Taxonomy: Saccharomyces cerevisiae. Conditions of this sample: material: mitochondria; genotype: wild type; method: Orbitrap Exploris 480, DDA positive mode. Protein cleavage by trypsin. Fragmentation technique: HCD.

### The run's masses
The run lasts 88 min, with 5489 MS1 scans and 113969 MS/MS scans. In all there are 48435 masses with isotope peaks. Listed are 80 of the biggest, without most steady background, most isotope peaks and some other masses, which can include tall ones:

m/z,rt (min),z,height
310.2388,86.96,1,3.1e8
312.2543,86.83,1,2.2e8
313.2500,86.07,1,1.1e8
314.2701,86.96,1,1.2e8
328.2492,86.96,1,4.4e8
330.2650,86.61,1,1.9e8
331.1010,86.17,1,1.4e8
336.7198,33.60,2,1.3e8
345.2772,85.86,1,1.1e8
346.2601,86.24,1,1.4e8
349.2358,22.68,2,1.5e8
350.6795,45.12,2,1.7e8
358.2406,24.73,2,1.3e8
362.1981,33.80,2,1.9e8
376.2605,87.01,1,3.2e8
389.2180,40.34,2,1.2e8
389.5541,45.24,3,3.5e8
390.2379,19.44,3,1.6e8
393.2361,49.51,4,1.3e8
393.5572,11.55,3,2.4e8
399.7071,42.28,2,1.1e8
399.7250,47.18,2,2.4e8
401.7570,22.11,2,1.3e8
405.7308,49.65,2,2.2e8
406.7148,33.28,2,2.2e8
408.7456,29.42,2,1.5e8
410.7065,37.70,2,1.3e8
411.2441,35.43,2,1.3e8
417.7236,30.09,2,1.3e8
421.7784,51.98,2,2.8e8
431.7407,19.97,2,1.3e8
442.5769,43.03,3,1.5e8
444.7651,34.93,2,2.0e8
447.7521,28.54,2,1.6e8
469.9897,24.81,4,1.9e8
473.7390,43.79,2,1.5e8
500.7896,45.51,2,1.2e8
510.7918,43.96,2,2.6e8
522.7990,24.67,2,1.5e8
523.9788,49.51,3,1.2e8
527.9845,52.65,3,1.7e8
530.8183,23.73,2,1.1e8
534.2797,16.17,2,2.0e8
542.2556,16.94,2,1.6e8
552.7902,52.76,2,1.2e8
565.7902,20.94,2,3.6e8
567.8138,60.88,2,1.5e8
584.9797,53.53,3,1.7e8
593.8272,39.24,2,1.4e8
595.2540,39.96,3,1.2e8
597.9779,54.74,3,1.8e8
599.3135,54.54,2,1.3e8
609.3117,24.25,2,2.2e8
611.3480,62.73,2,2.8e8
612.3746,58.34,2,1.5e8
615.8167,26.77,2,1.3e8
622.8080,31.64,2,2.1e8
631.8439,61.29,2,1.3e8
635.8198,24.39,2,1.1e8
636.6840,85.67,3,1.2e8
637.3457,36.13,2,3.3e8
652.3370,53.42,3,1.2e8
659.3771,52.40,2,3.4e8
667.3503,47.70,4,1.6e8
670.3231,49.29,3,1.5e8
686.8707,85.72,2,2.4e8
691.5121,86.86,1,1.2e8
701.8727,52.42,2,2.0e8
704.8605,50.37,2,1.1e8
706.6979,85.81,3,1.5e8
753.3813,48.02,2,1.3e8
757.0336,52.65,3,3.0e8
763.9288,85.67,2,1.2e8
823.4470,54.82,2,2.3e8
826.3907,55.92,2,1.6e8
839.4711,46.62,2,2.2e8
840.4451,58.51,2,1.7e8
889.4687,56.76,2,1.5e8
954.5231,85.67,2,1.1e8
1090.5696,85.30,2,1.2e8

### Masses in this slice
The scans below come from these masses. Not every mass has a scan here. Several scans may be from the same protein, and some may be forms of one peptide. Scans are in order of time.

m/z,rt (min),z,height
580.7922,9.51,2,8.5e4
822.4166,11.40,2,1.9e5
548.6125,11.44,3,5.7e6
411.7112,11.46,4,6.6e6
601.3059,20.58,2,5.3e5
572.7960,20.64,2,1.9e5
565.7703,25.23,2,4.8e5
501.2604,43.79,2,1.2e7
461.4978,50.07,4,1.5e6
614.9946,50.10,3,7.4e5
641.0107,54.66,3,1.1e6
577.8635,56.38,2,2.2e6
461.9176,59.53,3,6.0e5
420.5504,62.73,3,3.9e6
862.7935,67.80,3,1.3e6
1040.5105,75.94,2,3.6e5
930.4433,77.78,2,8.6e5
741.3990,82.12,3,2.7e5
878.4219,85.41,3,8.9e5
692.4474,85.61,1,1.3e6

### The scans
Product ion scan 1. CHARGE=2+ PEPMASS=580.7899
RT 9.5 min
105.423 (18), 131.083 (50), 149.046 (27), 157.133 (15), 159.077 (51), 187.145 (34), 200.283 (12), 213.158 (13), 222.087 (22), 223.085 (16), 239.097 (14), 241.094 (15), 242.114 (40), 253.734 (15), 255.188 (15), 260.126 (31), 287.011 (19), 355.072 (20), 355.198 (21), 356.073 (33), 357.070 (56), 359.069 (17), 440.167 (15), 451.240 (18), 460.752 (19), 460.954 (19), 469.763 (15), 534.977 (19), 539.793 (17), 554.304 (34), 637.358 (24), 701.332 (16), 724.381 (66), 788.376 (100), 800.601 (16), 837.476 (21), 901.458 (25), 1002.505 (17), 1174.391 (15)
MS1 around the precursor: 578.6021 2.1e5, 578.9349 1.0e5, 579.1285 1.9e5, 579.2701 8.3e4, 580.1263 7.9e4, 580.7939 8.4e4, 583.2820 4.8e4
Best match: SATLSM(ox)AHAGAK
Conf.: favoured, 75%
Protein: Malate dehydrogenase, mitochondrial (MDH1, P17505), if the peptide is right
Annotation: 788.38 (y8) | 724.38 (y8-CH4SO) | 159.08 (b2) | 131.08 (a2) | 242.11 (b3-H2O) | 554.30 (y6) | 260.13 (b3) | 901.46 (y9) | 355.20 (b4-H2O) | 451.24 (y9(2+)) | 1002.51 (y10) | 701.33 (y7)

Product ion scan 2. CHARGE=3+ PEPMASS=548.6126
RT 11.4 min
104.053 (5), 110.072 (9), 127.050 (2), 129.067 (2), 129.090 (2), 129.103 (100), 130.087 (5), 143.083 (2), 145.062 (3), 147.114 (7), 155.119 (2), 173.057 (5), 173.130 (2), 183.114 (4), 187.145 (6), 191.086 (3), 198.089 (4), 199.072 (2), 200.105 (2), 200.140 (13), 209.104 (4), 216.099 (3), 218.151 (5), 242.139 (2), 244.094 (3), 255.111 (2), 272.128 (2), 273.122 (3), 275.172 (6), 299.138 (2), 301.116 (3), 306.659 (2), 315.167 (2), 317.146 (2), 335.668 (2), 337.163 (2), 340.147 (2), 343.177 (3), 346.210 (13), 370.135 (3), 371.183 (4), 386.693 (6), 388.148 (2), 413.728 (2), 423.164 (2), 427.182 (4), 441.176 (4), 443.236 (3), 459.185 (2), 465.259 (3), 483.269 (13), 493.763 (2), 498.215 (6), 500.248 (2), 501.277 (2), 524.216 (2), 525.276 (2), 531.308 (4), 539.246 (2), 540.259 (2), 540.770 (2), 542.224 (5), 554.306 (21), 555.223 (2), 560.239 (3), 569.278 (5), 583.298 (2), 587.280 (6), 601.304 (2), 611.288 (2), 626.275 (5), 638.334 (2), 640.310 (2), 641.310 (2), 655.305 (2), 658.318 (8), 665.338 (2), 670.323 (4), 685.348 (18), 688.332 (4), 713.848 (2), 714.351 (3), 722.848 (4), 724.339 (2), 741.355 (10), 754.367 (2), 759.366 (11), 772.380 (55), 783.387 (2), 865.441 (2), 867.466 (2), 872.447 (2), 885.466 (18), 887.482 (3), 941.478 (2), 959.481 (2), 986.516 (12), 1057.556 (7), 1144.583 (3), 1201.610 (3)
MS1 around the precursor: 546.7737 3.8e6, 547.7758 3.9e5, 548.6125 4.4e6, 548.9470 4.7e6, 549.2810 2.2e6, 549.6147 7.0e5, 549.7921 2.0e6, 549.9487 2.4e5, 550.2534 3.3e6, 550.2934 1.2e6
Best match: AKN(deam)GAGSATLSMAHAGAK
Conf.: secure, 99%
Protein: Malate dehydrogenase, mitochondrial (MDH1, P17505)
Annotation: 129.10 (y1-H2O) | 772.38 (y8) | 554.31 (y6) | 685.35 (y7) | 885.47 (y9) | 483.27 (y5) | 200.14 (b2) | 346.21 (y4) | 986.52 (y10) | 759.37 (b9) | 741.36 (b9-H2O) | 110.07 (H immonium) | 658.32 (b8) | 1057.56 (y11) | 147.11 (y1) | 386.69 (y8(2+)) | 587.28 (b7) | 275.17 (y3) | 104.05 (M immonium) | 173.06 (int N(deam)G) | 130.09 (y1-NH3) | 218.15 (y2) | 209.10 (int AH) | 371.18 (b9-H2O(2+)) | 198.09 (int AGS-H2O) | 183.11 (b2-NH3) | 722.85 (y16(2+)) | 443.24 (y9(2+)) | 1201.61 (y13) | 244.09 (int N(deam)GA) | 1144.58 (y12) | 216.10 (int AGS) | 343.18 (y7(2+)) | 714.35 (b16(2+) isotope) | 301.12 (int N(deam)GAG) | 145.06 (int GS) | 273.12 (int GAGS) | 754.37 (y8-H2O) | 315.17 (b3) | 872.45 (b10) | 640.31 (b8-H2O) | 127.05 (int GS-H2O) | 129.07 (int GA) | 665.34 (y15(2+)) | 242.14 (y5(2+)) | 337.16 (int AHAG) | 200.11 (int AGA) | 493.76 (y10(2+)) | 941.48 (b11-H2O) | 500.25 (b6) | 601.30 (y13(2+)) | 340.15 (int MAH) | 713.85 (b16(2+)) | 959.48 (b11) | 317.15 (int GSAT)

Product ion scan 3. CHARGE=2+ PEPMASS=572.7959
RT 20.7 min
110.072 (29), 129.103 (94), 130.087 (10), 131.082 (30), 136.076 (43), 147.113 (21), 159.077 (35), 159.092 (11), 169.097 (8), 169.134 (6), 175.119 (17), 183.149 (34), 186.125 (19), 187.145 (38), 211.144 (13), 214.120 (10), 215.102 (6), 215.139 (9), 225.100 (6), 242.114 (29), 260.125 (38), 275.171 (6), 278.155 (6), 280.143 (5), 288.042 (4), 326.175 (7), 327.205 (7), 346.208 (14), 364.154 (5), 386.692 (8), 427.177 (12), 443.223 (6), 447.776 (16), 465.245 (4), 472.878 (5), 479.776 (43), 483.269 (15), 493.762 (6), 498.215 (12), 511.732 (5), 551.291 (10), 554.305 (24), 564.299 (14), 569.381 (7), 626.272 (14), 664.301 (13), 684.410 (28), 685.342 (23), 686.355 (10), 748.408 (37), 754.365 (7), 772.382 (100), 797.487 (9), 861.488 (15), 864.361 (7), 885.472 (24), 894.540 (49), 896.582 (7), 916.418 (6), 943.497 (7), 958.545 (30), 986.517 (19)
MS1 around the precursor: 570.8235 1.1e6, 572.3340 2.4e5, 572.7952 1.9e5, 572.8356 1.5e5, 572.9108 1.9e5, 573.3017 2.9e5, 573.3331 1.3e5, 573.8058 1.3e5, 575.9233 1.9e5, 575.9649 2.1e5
Relative to scan 2, this peptide measures about 499.24 Da lighter. Recurring here: scan 2's y5, y6, y7, y8, y8(2+), y9, y10 and y10(2+). Shifted by that mass: that scan's b8 to 159.08 (b2 here), b9 to 260.13 (b3 here).
Best match: SATLSMAHAGAK
Conf.: secure, 99%
Protein: Malate dehydrogenase, mitochondrial (MDH1, P17505)
Annotation: 772.38 (y8) | 129.10 (y1-H2O) | 260.13 (b3) | 159.08 (b2) | 131.08 (a2) | 110.07 (H immonium) | 242.11 (b3-H2O) | 554.31 (y6) | 885.47 (y9) | 685.34 (y7) | 147.11 (y1) | 986.52 (y10) | 483.27 (y5) | 346.21 (y4) | 427.18 (int SMAH) | 130.09 (y1-NH3) | 386.69 (y8(2+)) | 754.37 (y8-H2O) | 493.76 (y10(2+)) | 275.17 (y3) | 280.14 (int AHA)

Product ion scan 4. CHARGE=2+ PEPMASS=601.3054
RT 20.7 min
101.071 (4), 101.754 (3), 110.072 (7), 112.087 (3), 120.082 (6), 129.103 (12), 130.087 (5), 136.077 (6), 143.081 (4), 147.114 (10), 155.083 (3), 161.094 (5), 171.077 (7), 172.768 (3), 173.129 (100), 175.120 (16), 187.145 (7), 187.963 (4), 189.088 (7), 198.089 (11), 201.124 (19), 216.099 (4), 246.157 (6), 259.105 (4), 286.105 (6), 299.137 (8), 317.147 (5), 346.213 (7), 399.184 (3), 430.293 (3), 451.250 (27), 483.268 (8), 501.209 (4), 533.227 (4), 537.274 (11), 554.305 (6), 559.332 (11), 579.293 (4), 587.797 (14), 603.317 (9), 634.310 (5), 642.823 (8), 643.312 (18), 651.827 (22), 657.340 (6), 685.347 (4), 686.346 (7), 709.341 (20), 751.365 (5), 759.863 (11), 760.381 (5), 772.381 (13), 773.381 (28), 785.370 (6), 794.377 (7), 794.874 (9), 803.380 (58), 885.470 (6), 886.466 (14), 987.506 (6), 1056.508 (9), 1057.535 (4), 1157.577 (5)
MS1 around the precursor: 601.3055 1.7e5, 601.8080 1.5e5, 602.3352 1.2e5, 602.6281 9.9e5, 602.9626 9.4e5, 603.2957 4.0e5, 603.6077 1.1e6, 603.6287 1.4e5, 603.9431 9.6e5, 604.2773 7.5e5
Compared with scan 3, this peptide measures about 57.02 Da heavier. Recurring here: that scan's y1, y4, y5, y6, y7, y8 and y9. Moved by the same mass: scan 3's b2 to 216.10 (b3 here), b3 to 317.15 (b4 here).
Best match: GSATLSMAHAGAK
Conf.: secure, 99%
Protein: Malate dehydrogenase, mitochondrial (MDH1, P17505)
Annotation: 201.12 (y2-NH3) | 772.38 (y8) | 129.10 (y1-H2O) | 537.27 (y6-NH3) | 198.09 (b3-H2O) | 147.11 (y1) | 299.14 (b4-H2O) | 483.27 (y5) | 110.07 (H immonium) | 346.21 (y4) | 554.31 (y6) | 885.47 (y9) | 130.09 (y1-NH3) | 317.15 (b4) | 685.35 (y7) | 1057.54 (y11) | 216.10 (b3)

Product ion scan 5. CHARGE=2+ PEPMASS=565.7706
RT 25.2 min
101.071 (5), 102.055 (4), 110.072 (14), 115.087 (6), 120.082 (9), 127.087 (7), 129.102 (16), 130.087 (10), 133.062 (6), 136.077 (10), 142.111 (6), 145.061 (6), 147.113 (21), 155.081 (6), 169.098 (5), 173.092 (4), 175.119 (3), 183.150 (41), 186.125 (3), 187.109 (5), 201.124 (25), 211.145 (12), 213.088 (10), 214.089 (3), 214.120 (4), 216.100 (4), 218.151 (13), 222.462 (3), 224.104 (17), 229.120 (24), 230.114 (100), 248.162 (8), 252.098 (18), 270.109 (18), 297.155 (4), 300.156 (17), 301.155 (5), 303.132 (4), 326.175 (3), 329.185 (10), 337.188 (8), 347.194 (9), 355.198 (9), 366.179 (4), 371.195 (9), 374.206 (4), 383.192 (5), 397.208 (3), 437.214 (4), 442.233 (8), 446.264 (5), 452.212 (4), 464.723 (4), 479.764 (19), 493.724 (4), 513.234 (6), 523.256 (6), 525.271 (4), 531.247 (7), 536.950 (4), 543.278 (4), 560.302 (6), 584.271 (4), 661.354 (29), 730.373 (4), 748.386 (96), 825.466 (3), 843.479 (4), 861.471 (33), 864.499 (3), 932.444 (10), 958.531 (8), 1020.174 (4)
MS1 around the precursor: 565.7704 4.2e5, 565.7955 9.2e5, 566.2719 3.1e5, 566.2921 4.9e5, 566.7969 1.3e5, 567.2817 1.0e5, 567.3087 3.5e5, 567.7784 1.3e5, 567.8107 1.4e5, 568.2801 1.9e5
Best match: DLAAATAESAPN
Conf.: secure, 99%
Protein: Malate dehydrogenase, mitochondrial (MDH1, P17505)
Annotation: 230.11 (y2) | 201.12 (a2) | 229.12 (b2) | 300.16 (b3) | 213.09 (y2-NH3) | 371.20 (b4) | 442.23 (b5) | 133.06 (y1) | 301.16 (y3) | 543.28 (b6) | 525.27 (b6-H2O) | 102.06 (E immonium) | 214.12 (int AAA)

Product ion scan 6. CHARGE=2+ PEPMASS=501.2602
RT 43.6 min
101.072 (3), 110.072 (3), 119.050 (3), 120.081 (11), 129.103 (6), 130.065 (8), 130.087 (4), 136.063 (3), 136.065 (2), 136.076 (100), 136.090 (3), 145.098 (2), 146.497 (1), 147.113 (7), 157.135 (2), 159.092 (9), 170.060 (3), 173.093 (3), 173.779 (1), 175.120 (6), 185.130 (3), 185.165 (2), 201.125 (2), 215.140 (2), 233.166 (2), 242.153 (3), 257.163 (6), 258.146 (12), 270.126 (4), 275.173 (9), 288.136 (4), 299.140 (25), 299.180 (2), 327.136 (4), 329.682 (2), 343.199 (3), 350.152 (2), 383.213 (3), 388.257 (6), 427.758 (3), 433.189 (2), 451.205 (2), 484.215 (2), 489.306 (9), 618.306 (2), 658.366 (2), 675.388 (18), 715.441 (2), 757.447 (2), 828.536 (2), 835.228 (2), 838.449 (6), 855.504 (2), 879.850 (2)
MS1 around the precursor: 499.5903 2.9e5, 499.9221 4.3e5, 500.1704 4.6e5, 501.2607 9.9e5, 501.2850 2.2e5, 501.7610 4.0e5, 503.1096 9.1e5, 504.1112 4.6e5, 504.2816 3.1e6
Best match: YYWTIQK
Conf.: secure, 99%
Protein: Small ribosomal subunit protein uS15m (MRPS28, P21771)
Annotation: 136.08 (Y immonium) | 299.14 (a2) | 675.39 (y5) | 258.15 (y2-NH3) | 159.09 (W immonium) | 489.31 (y4) | 275.17 (y2) | 147.11 (y1) | 388.26 (y3) | 129.10 (y1-H2O) | 257.16 (y2-H2O) | 838.45 (y6) | 270.13 (int WT-H2O) | 288.14 (int WT) | 130.09 (y1-NH3) | 327.14 (b2) | 343.20 (int TIQ) | 101.07 (Q immonium) | 242.15 (int IQ) | 329.68 (y5-NH3(2+)) | 350.15 (int YW) | 658.37 (y5-NH3) | 215.14 (int TI)

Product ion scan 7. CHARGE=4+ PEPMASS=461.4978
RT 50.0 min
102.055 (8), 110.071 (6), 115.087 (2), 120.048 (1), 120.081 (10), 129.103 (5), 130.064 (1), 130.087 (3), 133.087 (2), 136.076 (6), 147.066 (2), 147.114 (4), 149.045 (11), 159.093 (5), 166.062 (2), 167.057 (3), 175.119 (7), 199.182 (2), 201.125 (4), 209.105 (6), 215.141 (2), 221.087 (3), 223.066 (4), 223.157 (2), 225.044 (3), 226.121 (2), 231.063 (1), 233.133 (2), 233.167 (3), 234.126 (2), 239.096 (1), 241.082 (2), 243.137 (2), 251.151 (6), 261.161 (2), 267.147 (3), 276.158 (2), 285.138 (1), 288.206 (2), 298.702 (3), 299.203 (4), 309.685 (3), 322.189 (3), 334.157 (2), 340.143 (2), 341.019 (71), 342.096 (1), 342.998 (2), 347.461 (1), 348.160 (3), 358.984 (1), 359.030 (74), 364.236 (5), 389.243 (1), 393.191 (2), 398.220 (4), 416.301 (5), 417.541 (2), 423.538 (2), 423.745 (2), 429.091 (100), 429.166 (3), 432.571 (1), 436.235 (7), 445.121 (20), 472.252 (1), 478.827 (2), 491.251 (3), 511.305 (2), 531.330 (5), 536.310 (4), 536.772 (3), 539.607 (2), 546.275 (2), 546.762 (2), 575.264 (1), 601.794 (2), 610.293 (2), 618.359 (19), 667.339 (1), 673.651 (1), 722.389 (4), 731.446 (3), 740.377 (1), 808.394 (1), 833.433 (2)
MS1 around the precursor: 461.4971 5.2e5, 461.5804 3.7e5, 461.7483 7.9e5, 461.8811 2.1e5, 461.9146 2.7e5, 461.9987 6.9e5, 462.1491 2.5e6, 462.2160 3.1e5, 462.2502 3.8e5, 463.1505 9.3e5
Best match: ILHFLEEDDISDKIR
Conf.: secure, 99%
Protein: Glutaredoxin-like protein YDR286C (YDR286C, Q05530)
Annotation: 618.36 (y5) | 120.08 (F immonium) | 102.06 (E immonium) | 175.12 (y1) | 110.07 (H immonium) | 364.24 (b3) | 531.33 (y4) | 416.30 (y3) | 309.69 (y5(2+)) | 731.45 (y6) | 536.77 (y9-H2O(2+)) | 511.31 (b4) | 288.21 (y2) | 539.61 (y13(3+)) | 423.75 (y7(2+)) | 601.79 (y10-NH3(2+)) | 610.29 (y10(2+)) | 199.18 (a2) | 740.38 (y12(2+)) | 472.25 (y8-H2O(2+))
Looks chimeric with: AHLNPQWFLEK, charge 3, m/z 461.58; its peaks: 147.11 (y1) | 209.11 (b2) | 276.16 (y2) | 322.19 (b3) | 389.24 (y3) | 436.24 (b4) | 536.31 (y4) | 722.39 (y5)

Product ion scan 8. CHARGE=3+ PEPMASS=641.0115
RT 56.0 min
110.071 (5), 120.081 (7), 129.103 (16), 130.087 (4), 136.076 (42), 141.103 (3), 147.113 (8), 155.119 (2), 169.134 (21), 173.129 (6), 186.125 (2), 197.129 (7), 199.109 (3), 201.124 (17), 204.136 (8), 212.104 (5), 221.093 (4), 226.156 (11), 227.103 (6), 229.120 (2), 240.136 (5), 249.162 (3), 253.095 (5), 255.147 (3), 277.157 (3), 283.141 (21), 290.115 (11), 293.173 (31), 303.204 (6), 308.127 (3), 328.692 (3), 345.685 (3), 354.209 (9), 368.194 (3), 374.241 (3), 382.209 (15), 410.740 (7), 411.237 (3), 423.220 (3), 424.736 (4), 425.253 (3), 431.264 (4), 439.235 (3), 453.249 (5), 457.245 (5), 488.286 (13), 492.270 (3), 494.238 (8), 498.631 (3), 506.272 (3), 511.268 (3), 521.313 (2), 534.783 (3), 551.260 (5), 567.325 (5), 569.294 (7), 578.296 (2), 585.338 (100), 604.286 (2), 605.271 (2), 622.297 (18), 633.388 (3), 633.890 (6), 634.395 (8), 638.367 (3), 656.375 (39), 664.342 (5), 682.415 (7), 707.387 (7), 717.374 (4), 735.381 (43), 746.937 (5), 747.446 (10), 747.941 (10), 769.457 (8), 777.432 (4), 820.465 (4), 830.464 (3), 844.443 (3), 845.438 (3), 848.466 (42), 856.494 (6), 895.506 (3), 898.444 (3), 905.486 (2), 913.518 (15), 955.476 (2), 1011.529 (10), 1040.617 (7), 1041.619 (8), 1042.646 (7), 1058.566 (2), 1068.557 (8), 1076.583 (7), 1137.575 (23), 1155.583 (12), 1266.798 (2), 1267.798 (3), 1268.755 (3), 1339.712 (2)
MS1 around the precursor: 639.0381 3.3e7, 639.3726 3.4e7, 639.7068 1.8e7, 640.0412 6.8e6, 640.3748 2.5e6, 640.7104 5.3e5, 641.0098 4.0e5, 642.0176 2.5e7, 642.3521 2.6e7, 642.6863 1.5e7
Best match: no reliable match

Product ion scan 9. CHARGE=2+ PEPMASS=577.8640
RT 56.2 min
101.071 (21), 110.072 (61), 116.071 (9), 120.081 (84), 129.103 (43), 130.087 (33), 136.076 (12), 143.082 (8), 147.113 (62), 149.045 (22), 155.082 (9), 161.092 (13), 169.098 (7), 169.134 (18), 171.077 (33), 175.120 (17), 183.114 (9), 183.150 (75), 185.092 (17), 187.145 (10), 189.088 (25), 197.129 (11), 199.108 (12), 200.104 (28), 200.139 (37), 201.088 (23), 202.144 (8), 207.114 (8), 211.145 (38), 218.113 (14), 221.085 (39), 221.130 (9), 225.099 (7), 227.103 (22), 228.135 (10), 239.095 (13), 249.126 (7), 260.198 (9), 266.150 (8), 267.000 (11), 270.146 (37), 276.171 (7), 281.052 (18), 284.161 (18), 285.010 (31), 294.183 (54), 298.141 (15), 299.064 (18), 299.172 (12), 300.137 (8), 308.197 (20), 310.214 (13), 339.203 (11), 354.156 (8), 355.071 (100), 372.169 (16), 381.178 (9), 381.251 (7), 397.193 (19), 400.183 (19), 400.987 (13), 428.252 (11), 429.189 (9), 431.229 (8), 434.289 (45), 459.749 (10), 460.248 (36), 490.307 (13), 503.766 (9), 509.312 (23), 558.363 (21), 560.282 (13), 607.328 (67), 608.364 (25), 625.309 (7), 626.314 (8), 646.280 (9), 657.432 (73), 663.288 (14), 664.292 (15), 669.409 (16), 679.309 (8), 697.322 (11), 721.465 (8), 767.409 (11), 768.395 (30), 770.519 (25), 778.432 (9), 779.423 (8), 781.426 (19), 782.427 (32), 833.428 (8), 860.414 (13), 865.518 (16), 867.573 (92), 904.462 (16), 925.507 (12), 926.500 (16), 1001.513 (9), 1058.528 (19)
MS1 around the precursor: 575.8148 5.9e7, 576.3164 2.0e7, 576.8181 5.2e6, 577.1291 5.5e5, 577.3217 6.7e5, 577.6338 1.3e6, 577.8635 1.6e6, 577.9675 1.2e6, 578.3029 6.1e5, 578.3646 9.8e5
Best match: STVPIVAQVLK
Conf.: secure, 99%
Protein: Malate dehydrogenase, mitochondrial (MDH1, P17505)
Annotation: 867.57 (y8) | 657.43 (y6) | 147.11 (y1) | 434.29 (y8(2+)) | 129.10 (y1-H2O) | 270.15 (b3-H2O) | 130.09 (y1-NH3) | 171.08 (b2-H2O) | 189.09 (b2) | 770.52 (y7) | 509.31 (int PIVAQ) | 101.07 (Q immonium) | 558.36 (y5) | 161.09 (a2) | 310.21 (int VPI) | 299.17 (int VAQ) | 260.20 (y2) | 381.25 (int PIVA)

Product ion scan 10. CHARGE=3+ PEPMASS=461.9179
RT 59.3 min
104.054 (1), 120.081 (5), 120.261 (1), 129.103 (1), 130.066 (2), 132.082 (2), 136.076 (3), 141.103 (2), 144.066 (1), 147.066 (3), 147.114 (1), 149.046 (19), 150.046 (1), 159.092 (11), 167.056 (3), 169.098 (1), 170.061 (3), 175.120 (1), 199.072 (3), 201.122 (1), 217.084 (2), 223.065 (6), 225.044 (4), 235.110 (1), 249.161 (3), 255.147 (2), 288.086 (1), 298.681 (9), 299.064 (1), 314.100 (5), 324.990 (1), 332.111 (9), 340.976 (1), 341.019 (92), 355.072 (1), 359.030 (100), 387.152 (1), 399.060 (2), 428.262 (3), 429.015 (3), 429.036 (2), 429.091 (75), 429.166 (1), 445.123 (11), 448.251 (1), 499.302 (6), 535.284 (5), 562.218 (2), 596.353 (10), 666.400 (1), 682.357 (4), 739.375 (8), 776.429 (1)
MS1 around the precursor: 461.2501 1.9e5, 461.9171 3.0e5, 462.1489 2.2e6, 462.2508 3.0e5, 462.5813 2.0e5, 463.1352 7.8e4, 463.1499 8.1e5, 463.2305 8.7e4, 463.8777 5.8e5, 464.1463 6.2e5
Best match: DTDMVLIPAGVPR
Conf.: probable, 90%
Protein: Malate dehydrogenase, mitochondrial (MDH1, P17505)
Annotation: 596.35 (y6) | 332.11 (b3) | 298.68 (y6(2+)) | 499.30 (y5) | 314.10 (b3-H2O) | 428.26 (y4) | 199.07 (b2-H2O) | 217.08 (b2) | 562.22 (b5) | 255.15 (y2-NH3) | 175.12 (y1) | 104.05 (M immonium)

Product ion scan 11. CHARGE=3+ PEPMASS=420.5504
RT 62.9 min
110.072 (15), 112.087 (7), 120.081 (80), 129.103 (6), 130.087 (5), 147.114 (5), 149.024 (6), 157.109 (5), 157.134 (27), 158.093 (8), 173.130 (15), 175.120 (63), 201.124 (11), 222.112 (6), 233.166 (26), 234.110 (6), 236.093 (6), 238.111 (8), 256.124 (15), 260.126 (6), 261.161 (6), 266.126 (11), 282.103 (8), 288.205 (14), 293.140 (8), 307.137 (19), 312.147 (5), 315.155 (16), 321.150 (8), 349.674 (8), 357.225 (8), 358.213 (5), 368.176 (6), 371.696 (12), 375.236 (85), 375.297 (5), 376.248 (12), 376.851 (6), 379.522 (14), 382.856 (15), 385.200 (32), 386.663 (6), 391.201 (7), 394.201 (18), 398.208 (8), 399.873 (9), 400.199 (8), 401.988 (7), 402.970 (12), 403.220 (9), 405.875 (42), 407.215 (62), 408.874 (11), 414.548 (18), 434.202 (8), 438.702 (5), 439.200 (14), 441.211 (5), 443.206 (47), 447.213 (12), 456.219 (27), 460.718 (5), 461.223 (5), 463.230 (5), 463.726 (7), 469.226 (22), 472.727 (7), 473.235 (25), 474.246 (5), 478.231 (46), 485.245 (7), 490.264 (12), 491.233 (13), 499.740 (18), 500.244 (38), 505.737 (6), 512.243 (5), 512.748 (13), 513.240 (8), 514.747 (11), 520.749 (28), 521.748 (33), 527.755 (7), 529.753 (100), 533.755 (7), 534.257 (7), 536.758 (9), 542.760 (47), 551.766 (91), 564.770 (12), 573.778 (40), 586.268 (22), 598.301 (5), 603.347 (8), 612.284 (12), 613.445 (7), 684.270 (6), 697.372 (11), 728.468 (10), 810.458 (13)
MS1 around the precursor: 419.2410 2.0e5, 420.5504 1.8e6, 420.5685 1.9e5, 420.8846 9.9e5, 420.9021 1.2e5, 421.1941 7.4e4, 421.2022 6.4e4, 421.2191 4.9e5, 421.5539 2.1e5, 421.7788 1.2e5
Best match: no reliable match

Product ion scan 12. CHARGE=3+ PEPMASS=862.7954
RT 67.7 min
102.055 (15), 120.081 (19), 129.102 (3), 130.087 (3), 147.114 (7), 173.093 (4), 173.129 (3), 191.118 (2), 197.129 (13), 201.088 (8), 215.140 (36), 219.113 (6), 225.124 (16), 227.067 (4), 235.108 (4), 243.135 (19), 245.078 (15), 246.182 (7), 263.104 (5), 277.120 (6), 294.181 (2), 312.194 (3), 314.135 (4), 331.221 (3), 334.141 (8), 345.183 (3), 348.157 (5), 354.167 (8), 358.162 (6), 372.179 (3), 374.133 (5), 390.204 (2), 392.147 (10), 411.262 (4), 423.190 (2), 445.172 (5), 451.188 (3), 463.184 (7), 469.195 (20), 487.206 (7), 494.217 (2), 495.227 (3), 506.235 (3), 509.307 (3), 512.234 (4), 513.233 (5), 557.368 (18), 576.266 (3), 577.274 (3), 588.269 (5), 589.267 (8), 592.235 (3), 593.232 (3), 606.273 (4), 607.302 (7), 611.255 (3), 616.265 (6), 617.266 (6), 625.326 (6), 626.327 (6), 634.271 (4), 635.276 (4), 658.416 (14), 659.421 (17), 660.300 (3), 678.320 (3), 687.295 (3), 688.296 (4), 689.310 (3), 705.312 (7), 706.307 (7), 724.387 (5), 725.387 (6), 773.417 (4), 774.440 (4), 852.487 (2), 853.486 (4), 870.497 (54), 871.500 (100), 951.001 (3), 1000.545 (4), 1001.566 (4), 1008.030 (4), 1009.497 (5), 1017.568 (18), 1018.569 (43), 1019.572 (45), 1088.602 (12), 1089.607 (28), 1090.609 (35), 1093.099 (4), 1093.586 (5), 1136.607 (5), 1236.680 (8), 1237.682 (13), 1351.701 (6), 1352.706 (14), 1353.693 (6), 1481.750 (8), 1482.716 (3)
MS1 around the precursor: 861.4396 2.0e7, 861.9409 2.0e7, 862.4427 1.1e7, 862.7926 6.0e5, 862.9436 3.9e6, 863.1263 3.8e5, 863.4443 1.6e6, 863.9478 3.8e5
Best match: AELSGLNTEVVGIEDIEKLEDRR as its M+1 isotope
Conf.: uncertain, 55%
Protein: Small ribosomal subunit protein uS15m (MRPS28, P21771), if the peptide is right
Annotation: 102.06 (E immonium) | 201.09 (b2) | 1136.61 (y20(2+)) | 1008.03 (y17(2+)) | 173.09 (a2) | 951.00 (y16(2+)) | 331.22 (y2)

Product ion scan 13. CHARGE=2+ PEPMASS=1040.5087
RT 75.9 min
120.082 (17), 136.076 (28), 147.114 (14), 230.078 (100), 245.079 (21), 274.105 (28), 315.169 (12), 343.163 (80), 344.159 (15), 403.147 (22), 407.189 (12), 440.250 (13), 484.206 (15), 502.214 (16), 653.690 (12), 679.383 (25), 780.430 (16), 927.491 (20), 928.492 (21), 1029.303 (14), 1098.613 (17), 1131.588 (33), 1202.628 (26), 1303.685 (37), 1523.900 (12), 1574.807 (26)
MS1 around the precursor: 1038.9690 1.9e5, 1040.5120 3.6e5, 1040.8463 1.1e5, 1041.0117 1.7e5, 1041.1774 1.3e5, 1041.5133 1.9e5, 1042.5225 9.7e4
Best match: NDIYN(deam)GVTAGFFTGAGLAYK
Conf.: probable, 90%
Protein: Mitochondrial import inner membrane translocase subunit TIM22 (TIM22, Q12328)
Annotation: 230.08 (b2) | 343.16 (b3) | 1303.69 (y13) | 1131.59 (y11) | 136.08 (Y immonium) | 1574.81 (y16) | 1202.63 (y12) | 679.38 (y7) | 928.49 (y9 isotope) | 927.49 (y9) | 120.08 (F immonium) | 780.43 (y8) | 147.11 (y1) | 315.17 (a3)

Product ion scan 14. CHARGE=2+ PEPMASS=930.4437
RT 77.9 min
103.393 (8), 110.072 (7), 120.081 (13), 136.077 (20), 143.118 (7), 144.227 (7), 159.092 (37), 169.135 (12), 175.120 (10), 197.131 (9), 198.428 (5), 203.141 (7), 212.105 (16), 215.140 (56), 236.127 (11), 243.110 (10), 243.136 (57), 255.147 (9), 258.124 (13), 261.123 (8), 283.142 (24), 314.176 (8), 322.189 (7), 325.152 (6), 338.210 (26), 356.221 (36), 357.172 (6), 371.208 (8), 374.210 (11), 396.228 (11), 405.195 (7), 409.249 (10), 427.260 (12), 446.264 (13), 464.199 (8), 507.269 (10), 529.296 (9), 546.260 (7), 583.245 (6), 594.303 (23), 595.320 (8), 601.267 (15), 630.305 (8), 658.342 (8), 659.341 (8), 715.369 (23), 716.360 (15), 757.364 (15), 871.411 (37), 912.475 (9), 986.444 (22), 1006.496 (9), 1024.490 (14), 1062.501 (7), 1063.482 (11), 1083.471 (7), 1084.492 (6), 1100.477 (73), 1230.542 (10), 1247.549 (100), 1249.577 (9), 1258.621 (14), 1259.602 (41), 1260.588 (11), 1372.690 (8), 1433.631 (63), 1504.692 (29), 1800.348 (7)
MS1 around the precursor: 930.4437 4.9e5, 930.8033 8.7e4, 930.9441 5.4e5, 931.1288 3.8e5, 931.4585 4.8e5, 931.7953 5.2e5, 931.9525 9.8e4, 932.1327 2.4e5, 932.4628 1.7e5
Best match: EILAWFNDNYSGQFR
Conf.: secure, 99%
Protein: Ubiquinone biosynthesis O-methyltransferase, mitochondrial (COQ3, P27680)
Annotation: 1247.55 (y10) | 1100.48 (y9) | 1433.63 (y11) | 243.14 (b2) | 215.14 (a2) | 871.41 (y7) | 159.09 (W immonium) | 356.22 (b3) | 338.21 (b3-H2O) | 594.30 (y5) | 986.44 (y8) | 136.08 (Y immonium) | 757.36 (y6) | 120.08 (F immonium) | 258.12 (int AW) | 427.26 (b4) | 507.27 (y4) | 175.12 (y1) | 409.25 (b4-H2O) | 595.32 (b5-H2O) | 371.21 (int LAW) | 322.19 (y2) | 405.20 (int AWF)

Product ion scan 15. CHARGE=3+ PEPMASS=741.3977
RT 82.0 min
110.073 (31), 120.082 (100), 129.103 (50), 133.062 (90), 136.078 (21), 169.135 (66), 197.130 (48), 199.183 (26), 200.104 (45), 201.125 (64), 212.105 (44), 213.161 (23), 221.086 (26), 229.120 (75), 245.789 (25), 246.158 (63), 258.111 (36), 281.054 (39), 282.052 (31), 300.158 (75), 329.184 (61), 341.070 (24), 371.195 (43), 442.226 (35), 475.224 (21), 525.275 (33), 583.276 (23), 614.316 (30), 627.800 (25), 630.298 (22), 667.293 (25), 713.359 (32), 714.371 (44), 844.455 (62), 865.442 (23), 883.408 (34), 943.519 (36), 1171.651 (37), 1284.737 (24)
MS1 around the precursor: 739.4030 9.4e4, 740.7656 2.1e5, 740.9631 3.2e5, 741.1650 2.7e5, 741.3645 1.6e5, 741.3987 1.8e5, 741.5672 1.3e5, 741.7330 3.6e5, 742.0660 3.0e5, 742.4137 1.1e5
Relative to scan 5, the neutral mass is about 1091.64 Da heavier. Shared peaks include that scan's b2, b3, b4 and y1.
Best match: DLAAATAESAPNAAILVISNPVN
Conf.: probable, 90%
Protein: Malate dehydrogenase, mitochondrial (MDH1, P17505)
Annotation: 133.06 (y1) | 229.12 (b2) | 300.16 (b3) | 201.13 (a2) | 329.18 (y3) | 371.20 (b4) | 525.28 (b6-H2O) | 614.32 (b7)

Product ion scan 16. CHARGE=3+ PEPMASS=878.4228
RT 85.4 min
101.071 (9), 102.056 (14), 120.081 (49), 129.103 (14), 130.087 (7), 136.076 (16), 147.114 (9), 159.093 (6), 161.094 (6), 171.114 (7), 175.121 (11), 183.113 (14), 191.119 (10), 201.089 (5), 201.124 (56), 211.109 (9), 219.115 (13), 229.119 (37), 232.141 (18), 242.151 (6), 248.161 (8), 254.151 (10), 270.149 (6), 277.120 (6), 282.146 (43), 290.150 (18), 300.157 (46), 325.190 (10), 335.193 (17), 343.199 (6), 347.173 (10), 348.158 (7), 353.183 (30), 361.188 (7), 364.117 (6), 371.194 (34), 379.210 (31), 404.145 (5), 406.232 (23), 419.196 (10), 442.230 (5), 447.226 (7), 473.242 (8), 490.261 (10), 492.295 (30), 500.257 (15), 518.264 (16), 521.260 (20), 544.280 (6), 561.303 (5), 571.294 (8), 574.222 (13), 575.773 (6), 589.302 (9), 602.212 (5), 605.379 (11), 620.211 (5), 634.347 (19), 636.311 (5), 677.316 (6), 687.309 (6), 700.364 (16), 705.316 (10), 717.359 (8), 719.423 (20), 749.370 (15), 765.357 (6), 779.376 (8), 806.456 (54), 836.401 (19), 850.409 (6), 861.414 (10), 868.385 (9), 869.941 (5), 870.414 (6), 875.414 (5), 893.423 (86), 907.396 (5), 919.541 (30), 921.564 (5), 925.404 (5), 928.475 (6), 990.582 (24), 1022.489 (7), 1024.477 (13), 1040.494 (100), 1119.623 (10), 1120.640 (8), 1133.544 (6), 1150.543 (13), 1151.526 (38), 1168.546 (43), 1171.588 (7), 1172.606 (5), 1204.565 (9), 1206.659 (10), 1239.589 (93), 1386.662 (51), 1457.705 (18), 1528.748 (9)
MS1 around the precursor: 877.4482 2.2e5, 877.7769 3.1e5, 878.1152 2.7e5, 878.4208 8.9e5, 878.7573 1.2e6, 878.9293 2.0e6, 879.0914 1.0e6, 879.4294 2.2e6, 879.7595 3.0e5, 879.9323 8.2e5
Best match: EVTDM(ox)LYGVGSGSDSEALSNIIFGR
Conf.: secure, 99%
Protein: Tyrosine--tRNA ligase, mitochondrial (MSY1, P48527)
Annotation: 201.12 (a2) | 806.46 (y7) | 120.08 (F immonium) | 229.12 (b2) | 379.21 (y3) | 492.30 (y4) | 919.54 (y8) | 990.58 (y9) | 719.42 (y6) | 232.14 (y2) | 136.08 (Y immonium) | 102.06 (a1) | 574.22 (b5-H2O) | 1024.48 (b9) | 175.12 (y1) | 605.38 (y5) | 1119.62 (y10) | 705.32 (b6) | 1206.66 (y11) | 211.11 (b2-H2O) | 868.39 (b7) | 364.12 (int TDM(ox)) | 677.32 (a6) | 687.31 (b6-H2O) | 925.40 (b8) | 907.40 (b8-H2O)

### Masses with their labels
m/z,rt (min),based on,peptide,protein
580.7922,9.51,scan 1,SATLSM(ox)AHAGAK (uncertain),"MDH1, if the peptide is right"
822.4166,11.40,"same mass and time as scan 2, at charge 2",AKN(deam)GAGSATLSMAHAGAK,MDH1
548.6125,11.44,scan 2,AKN(deam)GAGSATLSMAHAGAK,MDH1
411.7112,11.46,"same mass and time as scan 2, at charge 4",AKN(deam)GAGSATLSMAHAGAK,MDH1
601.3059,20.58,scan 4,GSATLSMAHAGAK,MDH1
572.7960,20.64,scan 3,SATLSMAHAGAK,MDH1
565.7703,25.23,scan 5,DLAAATAESAPN,MDH1
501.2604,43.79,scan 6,YYWTIQK,MRPS28
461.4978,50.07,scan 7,ILHFLEEDDISDKIR,YDR286C
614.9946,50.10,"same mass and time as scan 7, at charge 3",ILHFLEEDDISDKIR,YDR286C
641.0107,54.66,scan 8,no label,-
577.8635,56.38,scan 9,STVPIVAQVLK,MDH1
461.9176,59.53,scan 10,DTDMVLIPAGVPR,MDH1
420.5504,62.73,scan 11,no label,-
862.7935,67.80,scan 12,AELSGLNTEVVGIEDIEKLEDRR as its M+1 isotope (uncertain),"MRPS28, if the peptide is right"
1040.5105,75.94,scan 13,NDIYN(deam)GVTAGFFTGAGLAYK,TIM22
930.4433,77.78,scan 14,EILAWFNDNYSGQFR,COQ3
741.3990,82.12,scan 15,DLAAATAESAPNAAILVISNPVN,MDH1
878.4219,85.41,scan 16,EVTDM(ox)LYGVGSGSDSEALSNIIFGR,MSY1
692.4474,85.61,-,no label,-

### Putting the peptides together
- Scans 2, 3, 4, 5, 9, 10 and 15: 7 peptides of Malate dehydrogenase, mitochondrial (MDH1, P17505). These scans cover residues 87-99, 118-151 and 234-251 of its 334 residues. Scan 1 may belong here too.